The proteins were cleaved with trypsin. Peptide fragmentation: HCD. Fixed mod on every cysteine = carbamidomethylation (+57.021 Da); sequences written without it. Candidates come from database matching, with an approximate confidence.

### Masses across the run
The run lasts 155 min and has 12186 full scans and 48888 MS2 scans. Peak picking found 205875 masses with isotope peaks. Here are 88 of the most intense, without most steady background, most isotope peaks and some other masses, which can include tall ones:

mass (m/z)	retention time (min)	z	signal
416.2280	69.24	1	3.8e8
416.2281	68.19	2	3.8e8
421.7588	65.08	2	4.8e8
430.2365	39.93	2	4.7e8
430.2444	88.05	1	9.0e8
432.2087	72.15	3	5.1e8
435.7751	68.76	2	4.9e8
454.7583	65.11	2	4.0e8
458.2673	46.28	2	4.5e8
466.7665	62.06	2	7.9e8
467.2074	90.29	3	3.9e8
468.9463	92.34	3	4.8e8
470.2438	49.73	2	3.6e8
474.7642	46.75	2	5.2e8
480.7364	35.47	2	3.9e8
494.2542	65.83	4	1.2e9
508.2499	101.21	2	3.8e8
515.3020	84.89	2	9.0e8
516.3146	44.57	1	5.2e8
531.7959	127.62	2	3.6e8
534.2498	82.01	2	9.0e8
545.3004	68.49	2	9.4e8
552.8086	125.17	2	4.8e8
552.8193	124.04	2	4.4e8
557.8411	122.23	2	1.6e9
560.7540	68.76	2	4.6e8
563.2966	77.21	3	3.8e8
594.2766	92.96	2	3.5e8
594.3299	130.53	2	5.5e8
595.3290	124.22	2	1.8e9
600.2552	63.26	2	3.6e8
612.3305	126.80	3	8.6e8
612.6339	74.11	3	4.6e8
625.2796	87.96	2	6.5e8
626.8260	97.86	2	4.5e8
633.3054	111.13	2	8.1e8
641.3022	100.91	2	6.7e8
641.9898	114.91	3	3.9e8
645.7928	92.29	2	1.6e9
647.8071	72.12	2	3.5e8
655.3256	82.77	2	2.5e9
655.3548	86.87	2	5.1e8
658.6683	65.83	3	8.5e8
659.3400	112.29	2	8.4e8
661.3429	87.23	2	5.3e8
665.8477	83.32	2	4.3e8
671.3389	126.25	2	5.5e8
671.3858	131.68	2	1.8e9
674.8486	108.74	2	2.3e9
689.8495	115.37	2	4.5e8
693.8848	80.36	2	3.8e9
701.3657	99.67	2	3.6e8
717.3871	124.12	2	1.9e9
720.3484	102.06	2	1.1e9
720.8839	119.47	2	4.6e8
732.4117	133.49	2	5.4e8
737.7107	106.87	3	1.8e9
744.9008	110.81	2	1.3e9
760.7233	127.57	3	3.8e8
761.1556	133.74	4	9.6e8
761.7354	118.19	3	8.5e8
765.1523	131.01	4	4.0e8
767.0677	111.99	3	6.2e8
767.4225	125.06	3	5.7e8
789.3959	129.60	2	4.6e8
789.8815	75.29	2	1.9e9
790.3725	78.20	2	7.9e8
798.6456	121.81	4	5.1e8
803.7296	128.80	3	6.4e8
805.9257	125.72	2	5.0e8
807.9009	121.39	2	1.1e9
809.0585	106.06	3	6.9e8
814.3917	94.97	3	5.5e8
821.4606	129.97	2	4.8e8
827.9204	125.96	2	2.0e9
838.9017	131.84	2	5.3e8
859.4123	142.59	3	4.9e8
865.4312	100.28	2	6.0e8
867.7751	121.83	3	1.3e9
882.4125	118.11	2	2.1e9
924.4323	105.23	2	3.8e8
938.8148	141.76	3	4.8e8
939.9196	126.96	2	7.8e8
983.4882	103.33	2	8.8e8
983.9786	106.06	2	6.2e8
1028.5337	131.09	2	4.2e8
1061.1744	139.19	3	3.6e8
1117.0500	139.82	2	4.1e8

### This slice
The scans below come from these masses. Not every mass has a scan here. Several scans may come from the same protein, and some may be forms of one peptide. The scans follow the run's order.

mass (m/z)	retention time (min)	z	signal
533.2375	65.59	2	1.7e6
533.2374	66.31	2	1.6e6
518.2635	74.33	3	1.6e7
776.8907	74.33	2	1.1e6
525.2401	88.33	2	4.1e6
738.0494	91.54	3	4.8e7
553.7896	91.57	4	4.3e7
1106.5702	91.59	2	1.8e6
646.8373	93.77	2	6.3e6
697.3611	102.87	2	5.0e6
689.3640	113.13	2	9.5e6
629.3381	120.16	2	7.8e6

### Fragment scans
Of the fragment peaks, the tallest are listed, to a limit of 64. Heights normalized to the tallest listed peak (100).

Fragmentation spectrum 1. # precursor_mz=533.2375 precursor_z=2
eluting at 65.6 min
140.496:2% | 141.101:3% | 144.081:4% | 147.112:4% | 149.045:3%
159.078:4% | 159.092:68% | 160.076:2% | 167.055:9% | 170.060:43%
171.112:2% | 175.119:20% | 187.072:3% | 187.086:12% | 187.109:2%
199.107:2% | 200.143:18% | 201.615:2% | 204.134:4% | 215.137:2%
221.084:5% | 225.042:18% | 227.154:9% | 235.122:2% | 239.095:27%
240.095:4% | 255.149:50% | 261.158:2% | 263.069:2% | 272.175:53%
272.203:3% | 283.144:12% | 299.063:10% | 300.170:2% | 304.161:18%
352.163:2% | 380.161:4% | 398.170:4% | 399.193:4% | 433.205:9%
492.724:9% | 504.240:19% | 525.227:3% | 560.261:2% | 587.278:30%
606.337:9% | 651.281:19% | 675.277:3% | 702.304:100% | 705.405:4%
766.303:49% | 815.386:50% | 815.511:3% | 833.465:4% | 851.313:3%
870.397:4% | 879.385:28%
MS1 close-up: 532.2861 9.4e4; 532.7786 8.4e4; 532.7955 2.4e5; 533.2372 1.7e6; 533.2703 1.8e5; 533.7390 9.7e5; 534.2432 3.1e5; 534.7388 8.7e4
Peak assignments: y1 +R at 175.119, y2 +E at 304.161, y3 +E at 433.205, y4 +A at 504.240, y5 +M[+15.9949] at 651.281, y6 +D at 766.303, y7 +L at 879.385, b2 +WL at 300.170, y5-CH4SO at 587.278, y6-CH4SO at 702.304, y7-CH4SO at 815.386, a2 at 272.175, imm W at 159.092
Peptide: WLDM[+15.9949]AEER
Confidence: 99%
From: Urocanate hydratase (hutU, Q6MJM2)

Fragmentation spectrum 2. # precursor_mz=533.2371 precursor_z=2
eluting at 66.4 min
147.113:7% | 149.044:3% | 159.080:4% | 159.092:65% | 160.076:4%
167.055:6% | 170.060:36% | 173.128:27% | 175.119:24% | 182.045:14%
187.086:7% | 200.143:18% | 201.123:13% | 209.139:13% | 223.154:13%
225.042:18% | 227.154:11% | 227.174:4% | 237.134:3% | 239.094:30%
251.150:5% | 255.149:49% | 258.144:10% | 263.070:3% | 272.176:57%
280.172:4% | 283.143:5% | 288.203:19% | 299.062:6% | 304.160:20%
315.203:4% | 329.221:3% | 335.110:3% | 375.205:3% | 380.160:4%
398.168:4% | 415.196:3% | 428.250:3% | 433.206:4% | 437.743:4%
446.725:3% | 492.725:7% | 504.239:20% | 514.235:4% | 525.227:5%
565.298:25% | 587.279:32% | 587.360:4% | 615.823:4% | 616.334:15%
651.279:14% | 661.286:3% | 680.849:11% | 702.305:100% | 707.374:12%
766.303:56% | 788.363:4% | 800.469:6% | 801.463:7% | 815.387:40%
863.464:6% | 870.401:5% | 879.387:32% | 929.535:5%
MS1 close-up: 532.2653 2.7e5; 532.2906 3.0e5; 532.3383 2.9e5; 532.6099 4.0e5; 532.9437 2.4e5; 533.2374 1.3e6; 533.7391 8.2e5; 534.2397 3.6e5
Same precursor as scan 1. Recurring here: scan 1's y1, y2, y3, y4, y5, y6 and y7.
Peak assignments: y1 +R at 175.119, y2 +E at 304.160, y3 +E at 433.206, y4 +A at 504.239, y5 +M[+15.9949] at 651.279, y6 +D at 766.303, y7 +L at 879.387, b3 +WLD at 415.196, y5-CH4SO at 587.279, y6-CH4SO at 702.305, y7-CH4SO at 815.387, a2 at 272.176, imm W at 159.092
Peptide: WLDM[+15.9949]AEER
Confidence: 99%
From: Urocanate hydratase (hutU, Q6MJM2)
Apparently also in the isolation window: SLGVAAPGTYK (2+, m/z 532.29): y1 at 147.113, b2 at 201.123, b3 at 258.144, b5 at 428.250, y5 at 565.298, y7 at 707.374, y9 at 863.464

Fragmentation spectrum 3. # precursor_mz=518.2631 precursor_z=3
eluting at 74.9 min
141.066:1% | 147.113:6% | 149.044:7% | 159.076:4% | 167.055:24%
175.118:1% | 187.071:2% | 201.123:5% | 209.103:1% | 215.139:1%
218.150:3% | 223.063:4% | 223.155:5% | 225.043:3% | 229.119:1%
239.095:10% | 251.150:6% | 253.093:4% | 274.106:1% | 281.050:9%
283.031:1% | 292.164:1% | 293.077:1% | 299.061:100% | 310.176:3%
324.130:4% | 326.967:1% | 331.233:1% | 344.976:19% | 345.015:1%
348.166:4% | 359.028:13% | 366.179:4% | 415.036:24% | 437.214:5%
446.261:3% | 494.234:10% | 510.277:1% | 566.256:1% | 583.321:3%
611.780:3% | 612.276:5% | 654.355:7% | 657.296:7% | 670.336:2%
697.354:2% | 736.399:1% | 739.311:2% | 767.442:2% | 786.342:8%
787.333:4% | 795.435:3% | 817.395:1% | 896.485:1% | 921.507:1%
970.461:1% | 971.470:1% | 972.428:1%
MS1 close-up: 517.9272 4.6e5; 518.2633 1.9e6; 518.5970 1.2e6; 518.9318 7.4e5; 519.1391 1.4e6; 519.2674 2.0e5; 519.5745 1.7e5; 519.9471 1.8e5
Peak assignments: y1 +K at 147.113, y2 +A at 218.150, y3 +I at 331.233, y4 +D at 446.261, y5 +H at 583.321, y5^2 at 292.164, y6 +A at 654.355, y7 +L at 767.442, y8 +E at 896.485, b2 +HL at 251.150, b3 +D at 366.179, b4 +A at 437.214, b5 +G at 494.234, b6 +Y at 657.296, b7 +E at 786.342, b9 +LA at 970.461, b11^2 +HD at 611.780, y2-NH3 at 201.123, b3-H2O at 348.166, a2 at 223.155, int. AHD at 324.130
Peptide: HLDAGYELAHDIAK
Confidence: 99%
From: Urocanate hydratase (hutU, Q6MJM2)

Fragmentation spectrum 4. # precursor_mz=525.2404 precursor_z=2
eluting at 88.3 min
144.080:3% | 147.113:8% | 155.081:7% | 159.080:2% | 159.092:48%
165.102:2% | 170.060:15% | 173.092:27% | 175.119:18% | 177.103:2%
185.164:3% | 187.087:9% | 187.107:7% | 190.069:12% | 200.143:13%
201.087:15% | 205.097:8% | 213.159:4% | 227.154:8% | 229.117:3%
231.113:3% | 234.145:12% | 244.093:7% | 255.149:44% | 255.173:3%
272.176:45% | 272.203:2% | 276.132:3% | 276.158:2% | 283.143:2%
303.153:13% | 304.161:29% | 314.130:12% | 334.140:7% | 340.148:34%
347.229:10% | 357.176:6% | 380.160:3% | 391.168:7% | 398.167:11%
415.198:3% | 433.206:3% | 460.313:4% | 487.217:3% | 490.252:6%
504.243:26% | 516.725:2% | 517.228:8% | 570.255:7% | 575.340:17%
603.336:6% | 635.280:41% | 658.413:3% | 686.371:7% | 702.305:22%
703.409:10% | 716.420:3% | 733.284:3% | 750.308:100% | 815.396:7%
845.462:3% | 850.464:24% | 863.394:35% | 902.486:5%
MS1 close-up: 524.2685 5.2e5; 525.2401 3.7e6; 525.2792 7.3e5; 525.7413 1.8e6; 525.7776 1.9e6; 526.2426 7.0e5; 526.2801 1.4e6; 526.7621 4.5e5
Compared with scan 2, the neutral mass is about 15.99 Da lighter. The peaks in common include scan 2's b3, y1, y2, y3 and y4. Shifted by that mass: that scan's y5 to 635.280, y6 to 750.308, y7 to 863.394.
Peak assignments: y1 +R at 175.119, y2 +E at 304.161, y3 +E at 433.206, y4 +A at 504.243, y5 +M at 635.280, y6 +D at 750.308, y7 +L at 863.394, b3 +WLD at 415.198, y4-NH3 at 487.217, y6-NH3 at 733.284, a2 at 272.176, precursor-NH3^2 at 516.725, int. AE-CO at 173.092, int. AE at 201.087, int. LD at 229.117, imm W at 159.092
Peptide: WLDMAEER
Confidence: 99%
From: Urocanate hydratase (hutU, Q6MJM2)
Apparently also in the isolation window: FGEIIVDEK (2+, m/z 525.28): y1 at 147.113, b2 at 205.097, y2 at 276.158, b3 at 334.140, y4 at 490.252, y5 at 603.336, y6 at 716.420, y7 at 845.462, y8 at 902.486

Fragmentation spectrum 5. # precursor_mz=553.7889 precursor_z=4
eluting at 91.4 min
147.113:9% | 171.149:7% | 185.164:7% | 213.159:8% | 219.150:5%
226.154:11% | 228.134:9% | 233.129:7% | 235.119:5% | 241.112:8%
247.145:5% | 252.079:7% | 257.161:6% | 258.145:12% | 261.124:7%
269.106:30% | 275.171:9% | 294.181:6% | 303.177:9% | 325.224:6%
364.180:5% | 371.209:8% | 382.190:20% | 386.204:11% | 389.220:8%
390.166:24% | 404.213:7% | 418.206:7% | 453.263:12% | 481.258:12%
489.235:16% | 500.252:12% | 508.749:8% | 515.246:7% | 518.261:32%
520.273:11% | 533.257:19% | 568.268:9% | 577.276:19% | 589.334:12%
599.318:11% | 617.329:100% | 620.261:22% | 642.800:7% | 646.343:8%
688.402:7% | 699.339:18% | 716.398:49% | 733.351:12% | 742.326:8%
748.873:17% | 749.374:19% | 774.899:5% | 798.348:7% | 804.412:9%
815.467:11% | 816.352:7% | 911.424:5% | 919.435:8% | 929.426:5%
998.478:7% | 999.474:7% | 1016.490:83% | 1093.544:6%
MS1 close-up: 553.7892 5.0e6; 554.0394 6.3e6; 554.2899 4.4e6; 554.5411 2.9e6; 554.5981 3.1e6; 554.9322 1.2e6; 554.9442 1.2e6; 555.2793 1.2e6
Peak assignments: y1 +K at 147.113, y2 +Q at 275.171, y3 +E at 404.213, y4 +E at 533.257, y5 +L at 646.343, y7 +AS at 804.412, y8 +D at 919.435, y9 +P at 1016.490, y9^2 at 508.749, y10^2 +H at 577.276, y11^2 +M at 642.800, y12^2 +L at 699.339, y13^2 +V at 748.873, b2 +KP at 226.154, b3 +Y at 389.220, b4 +E at 518.261, b5 +V at 617.329, b6 +V at 716.398, b7 +V at 815.467, y2-H2O at 257.161, y2-NH3 at 258.145, y3-H2O at 386.204, y4-H2O at 515.246, y9-H2O at 998.478, y10-H2O^2 at 568.268, b3-H2O at 371.209, b4-H2O at 500.252, b5-H2O at 599.318, b14-H2O^2 at 774.899, a5 at 589.334, a6 at 688.402, int. VL-CO at 185.164, int. VL at 213.159, int. PY-CO at 233.129, int. HP at 235.119, int. MH-CO at 241.112, int. PY at 261.124, int. MH at 269.106, int. LMH at 382.190, int. PYE at 390.166, int. VLMH at 481.258, int. PYEV at 489.235, y13^2 13C at 749.374, y9-H2O 13C at 999.474
Peptide: KPYEVVVLMHPDASLEEQK
Confidence: 99%
From: Small ribosomal subunit protein bS6 (rpsF, Q6MRP3)

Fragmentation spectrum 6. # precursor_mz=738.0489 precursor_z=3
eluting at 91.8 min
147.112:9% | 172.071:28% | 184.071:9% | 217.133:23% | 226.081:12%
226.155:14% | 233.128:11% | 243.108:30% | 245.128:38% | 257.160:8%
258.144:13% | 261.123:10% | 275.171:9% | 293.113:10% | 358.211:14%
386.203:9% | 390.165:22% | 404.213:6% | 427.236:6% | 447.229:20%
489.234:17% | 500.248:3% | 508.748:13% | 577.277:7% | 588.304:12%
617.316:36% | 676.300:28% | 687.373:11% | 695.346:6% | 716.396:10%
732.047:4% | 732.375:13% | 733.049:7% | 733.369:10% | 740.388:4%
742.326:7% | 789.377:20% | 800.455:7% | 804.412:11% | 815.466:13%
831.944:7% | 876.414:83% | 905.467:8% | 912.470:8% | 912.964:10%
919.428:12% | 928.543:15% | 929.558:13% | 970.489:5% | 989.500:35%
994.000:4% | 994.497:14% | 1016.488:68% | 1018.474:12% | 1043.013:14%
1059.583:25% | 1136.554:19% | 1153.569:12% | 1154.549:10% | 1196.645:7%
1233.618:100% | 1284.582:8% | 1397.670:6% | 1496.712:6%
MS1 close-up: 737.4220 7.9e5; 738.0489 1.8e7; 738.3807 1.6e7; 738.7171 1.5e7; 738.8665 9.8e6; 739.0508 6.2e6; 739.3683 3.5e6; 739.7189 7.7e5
Same neutral mass as scan 5, in a different charge state and at about the same time. Shared peaks include scan 5's y1, y2, y3, y7, y8, y9, y9^2 and y10^2.
Peak assignments: y1 +K at 147.112, y2 +Q at 275.171, y3 +E at 404.213, y6 +SLE at 733.369, y7 +A at 804.412, y8 +D at 919.428, y9 +P at 1016.488, y9^2 at 508.748, y10 +H at 1153.569, y10^2 at 577.277, y11 +M at 1284.582, y12 +L at 1397.670, y13 +V at 1496.712, y16^2 +EVV at 912.470, y17^2 +Y at 994.000, y18^3 +P at 695.346, b2 +KP at 226.155, b6 at 716.396, b7 +V at 815.466, b8 +L at 928.543, b9 +M at 1059.583, b10 +H at 1196.645, b13^2 +PDA at 740.388, y2-H2O at 257.160, y2-NH3 at 258.144, y3-H2O at 386.203, b4-H2O at 500.248, b15-NH3^2 at 831.944, precursor-H2O^3 at 732.047, precursor-NH3^3 at 732.375, int. PYE at 390.165, int. PYEV at 489.234, int. PYEVV at 588.304, int. PYEVVV at 687.373, y16^2 13C at 912.964
Peptide: KPYEVVVLMHPDASLEEQK
Confidence: 99%
From: Small ribosomal subunit protein bS6 (rpsF, Q6MRP3)

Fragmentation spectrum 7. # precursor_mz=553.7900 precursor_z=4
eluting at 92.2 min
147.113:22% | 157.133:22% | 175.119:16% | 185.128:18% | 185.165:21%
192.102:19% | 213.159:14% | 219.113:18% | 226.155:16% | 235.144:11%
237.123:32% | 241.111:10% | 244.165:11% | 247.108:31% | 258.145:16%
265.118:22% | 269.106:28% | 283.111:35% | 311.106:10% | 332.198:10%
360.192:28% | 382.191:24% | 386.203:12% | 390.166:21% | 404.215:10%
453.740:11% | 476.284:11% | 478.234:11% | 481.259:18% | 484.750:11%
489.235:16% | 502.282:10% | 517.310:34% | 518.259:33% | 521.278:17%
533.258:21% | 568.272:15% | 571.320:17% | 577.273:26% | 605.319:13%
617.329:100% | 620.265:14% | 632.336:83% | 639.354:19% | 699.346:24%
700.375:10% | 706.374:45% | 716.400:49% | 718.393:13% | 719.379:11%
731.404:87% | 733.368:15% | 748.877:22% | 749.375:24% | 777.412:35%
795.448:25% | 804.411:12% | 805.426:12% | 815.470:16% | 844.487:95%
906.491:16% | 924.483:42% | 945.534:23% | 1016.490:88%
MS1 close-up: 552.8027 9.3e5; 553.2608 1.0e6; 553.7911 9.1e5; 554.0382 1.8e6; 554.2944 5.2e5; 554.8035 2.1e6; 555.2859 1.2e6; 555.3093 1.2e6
Same precursor as scan 5. The peaks in common include scan 5's y1, y3, y4, y7, y9, y10^2, y12^2 and y13^2.
Peak assignments: y1 +K at 147.113, y3 +EQ at 404.215, y4 +E at 533.258, y6 +SL at 733.368, y7 +A at 804.411, y9 +PD at 1016.490, y10^2 +H at 577.273, y12^2 +LM at 699.346, y13^2 +V at 748.877, b2 +KP at 226.155, b4 +YE at 518.259, b5 +V at 617.329, b6 +V at 716.400, b7 +V at 815.470, y2-NH3 at 258.145, y3-H2O at 386.203, y10-H2O^2 at 568.272, int. LMH at 382.191, int. PYE at 390.166, int. VLMH at 481.259, int. PYEV at 489.235, y13^2 13C at 749.375
Peptide: KPYEVVVLMHPDASLEEQK
Confidence: 99%
From: Small ribosomal subunit protein bS6 (rpsF, Q6MRP3)

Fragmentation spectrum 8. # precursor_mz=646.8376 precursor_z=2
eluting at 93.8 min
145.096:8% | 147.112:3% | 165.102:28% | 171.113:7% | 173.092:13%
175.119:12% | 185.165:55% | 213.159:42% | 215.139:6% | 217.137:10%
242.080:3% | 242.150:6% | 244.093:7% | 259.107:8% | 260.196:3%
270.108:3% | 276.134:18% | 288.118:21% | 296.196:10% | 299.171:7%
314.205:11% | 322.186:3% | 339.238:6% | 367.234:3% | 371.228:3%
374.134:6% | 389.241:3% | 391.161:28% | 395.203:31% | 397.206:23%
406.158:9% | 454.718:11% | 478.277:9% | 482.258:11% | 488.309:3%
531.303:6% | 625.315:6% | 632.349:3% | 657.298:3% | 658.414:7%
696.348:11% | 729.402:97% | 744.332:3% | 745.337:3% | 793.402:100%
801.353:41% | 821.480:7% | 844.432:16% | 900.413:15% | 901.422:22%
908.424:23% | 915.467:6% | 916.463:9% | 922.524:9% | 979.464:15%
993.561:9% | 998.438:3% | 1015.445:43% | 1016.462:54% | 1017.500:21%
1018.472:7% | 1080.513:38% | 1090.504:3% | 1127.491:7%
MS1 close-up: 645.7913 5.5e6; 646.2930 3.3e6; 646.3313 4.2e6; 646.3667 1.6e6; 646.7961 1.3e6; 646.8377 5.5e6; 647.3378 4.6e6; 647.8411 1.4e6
Peak assignments: y1 +R at 175.119, y2 +F at 322.186, y4 +GV at 478.277, y5 +M[+15.9949] at 625.315, y6 +A at 696.348, y7 +P at 793.402, y7^2 at 397.206, y8 +D at 908.424, y8^2 at 454.718, y9 +A at 979.464, y10 +T at 1080.513, b2 +VL at 213.159, b3 +T at 314.205, y6-CH4SO at 632.349, y7-CH4SO at 729.402, y8-CH4SO at 844.432, y9-CH4SO at 915.467, b3-H2O at 296.196, b4-H2O at 367.234, b5-H2O at 482.258, a2 at 185.165, int. TAD-H2O at 270.108, int. TAD at 288.118
Peptide: VLTADPAM[+15.9949]GVFR
Confidence: 99%
From: Urocanate hydratase (hutU, Q6MJM2)
Apparently also in the isolation window: LGQATYAVVELK (2+, m/z 646.37): y1 at 147.112, b2 at 171.113, y2 at 260.196, b3 at 299.171, y3 at 389.241, y4 at 488.309, y6 at 658.414, y7 at 821.480, y8 at 922.524, y9 at 993.561

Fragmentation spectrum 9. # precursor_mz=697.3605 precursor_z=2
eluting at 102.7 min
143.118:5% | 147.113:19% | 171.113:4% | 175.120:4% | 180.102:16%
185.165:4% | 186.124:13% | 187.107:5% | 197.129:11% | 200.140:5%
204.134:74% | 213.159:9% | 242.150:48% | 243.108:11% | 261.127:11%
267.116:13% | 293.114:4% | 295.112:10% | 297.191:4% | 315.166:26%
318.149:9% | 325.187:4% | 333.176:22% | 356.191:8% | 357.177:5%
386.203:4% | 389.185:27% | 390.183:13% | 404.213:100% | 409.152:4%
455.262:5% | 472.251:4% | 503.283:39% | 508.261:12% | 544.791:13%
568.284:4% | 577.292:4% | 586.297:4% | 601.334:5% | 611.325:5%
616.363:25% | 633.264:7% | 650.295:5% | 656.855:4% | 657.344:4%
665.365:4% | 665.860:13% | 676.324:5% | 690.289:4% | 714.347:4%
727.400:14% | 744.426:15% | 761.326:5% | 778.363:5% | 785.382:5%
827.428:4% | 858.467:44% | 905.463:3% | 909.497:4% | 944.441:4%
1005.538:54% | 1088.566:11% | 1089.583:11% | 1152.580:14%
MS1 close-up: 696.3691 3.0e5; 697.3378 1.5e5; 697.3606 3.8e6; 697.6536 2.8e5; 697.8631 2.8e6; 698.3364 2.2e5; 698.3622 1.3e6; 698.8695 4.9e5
Peak assignments: y1 +K at 147.113, y2 +G at 204.134, y3 +E at 333.176, y4 +A at 404.213, y5 +V at 503.283, y6 +L at 616.363, y7 +Q at 744.426, y8 +N at 858.467, y9 +F at 1005.538, y10 +M[+15.9949] at 1152.580, b3 +AGL at 242.150, b4 +M[+15.9949] at 389.185, b6 +FN at 650.295, y2-H2O at 186.124, y2-NH3 at 187.107, y3-H2O at 315.166, y4-H2O at 386.203, y7-NH3 at 727.400, y10-CH4SO at 1088.566, b4-CH4SO at 325.187, b6-CH4SO at 586.297, b6-NH3 at 633.264, b7-NH3 at 761.326, precursor-CH4SO^2 at 665.365, int. GL-CO at 143.118, int. GL at 171.113, int. LV-CO at 185.165, int. LV at 213.159, int. NQ at 243.108, int. LM[+15.9949] at 261.127, int. M[+15.9949]F-CO at 267.116, int. M[+15.9949]F at 295.112, int. GLM[+15.9949] at 318.149, int. NQL at 356.191, int. VAEG at 357.177, int. M[+15.9949]FN at 409.152, int. NQLV at 455.262
Peptide: AGLM[+15.9949]FNQLVAEGK
Confidence: 99%
From: Urocanate hydratase (hutU, Q6MJM2)

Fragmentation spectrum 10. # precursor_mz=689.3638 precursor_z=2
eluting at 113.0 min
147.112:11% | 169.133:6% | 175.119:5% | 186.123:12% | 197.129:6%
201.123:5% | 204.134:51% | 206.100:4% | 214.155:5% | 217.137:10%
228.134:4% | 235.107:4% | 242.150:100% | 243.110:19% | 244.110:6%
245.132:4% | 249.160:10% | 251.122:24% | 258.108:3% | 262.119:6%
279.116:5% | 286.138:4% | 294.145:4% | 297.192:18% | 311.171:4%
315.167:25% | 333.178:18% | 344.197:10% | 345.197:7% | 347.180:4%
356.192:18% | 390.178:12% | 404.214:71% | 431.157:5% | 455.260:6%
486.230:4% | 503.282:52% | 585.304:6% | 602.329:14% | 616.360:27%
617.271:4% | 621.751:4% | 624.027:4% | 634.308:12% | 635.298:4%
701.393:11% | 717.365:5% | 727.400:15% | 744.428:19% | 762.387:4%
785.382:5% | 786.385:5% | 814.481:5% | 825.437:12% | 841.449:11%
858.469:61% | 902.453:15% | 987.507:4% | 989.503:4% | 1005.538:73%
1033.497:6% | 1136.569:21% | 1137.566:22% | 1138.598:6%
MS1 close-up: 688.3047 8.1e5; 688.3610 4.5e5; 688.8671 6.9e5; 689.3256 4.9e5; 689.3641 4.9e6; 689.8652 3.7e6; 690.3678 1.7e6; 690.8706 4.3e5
Against scan 9, this peptide measures about 15.99 Da lighter. The peaks in common include scan 9's y2, y3, y4, y5, y6, y7, y8 and y9. Moved by the same mass: scan 9's b6 to 634.308, y10 to 1136.569.
Peak assignments: y1 +K at 147.112, y2 +G at 204.134, y3 +E at 333.178, y4 +A at 404.214, y5 +V at 503.282, y6 +L at 616.360, y7 +Q at 744.428, y8 +N at 858.469, y9 +F at 1005.538, y10 +M at 1136.569, b3 +AGL at 242.150, b6 +MFN at 634.308, y2-H2O at 186.123, y3-H2O at 315.167, y7-NH3 at 727.400, y8-NH3 at 841.449, b6-NH3 at 617.271, a3 at 214.155, int. LM-CO at 217.137, int. NQ at 243.110, int. LM at 245.132, int. MF-CO at 251.122, int. AEG at 258.108, int. FN at 262.119, int. MF at 279.116, int. NQL at 356.192, int. FNQ at 390.178, int. NQLV at 455.260, y10 13C at 1137.566
Peptide: AGLMFNQLVAEGK
Confidence: 99%
From: Urocanate hydratase (hutU, Q6MJM2)

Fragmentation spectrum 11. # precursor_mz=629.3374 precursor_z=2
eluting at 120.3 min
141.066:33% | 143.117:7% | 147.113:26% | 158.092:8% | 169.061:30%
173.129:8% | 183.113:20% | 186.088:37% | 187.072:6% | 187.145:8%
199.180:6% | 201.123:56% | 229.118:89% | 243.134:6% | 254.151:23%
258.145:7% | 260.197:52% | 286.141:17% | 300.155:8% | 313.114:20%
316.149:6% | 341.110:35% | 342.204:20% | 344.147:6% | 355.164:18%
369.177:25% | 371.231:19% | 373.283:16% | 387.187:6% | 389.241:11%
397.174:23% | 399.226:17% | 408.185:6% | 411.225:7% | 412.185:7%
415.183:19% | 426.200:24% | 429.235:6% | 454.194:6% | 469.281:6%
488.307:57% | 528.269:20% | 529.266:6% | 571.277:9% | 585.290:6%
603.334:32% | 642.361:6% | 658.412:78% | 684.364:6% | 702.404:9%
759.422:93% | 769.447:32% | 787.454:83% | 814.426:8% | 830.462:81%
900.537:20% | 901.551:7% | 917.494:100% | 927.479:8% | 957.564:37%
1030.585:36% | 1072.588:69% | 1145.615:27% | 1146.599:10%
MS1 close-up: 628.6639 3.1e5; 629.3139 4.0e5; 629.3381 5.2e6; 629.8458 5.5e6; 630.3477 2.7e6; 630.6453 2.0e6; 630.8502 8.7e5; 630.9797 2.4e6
Peak assignments: none made
Peptide: unassigned

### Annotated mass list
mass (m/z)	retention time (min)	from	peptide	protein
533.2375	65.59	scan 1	WLDM[+15.9949]AEER	hutU
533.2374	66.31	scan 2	WLDM[+15.9949]AEER	hutU
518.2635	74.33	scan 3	HLDAGYELAHDIAK	hutU
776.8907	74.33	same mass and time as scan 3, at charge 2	HLDAGYELAHDIAK	hutU
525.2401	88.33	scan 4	WLDMAEER	hutU
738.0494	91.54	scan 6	KPYEVVVLMHPDASLEEQK	rpsF
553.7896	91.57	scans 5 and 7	KPYEVVVLMHPDASLEEQK	rpsF
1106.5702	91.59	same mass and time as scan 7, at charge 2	KPYEVVVLMHPDASLEEQK	rpsF
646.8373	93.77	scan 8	VLTADPAM[+15.9949]GVFR	hutU
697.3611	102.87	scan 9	AGLM[+15.9949]FNQLVAEGK	hutU
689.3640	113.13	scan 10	AGLMFNQLVAEGK	hutU
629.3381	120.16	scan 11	unknown	-

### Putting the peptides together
- Scans 1, 2, 3, 4, 8, 9 and 10: 4 peptides of Urocanate hydratase (hutU, Q6MJM2). These scans cover residues 390-397, 418-430 and 518-543 of its 552 residues.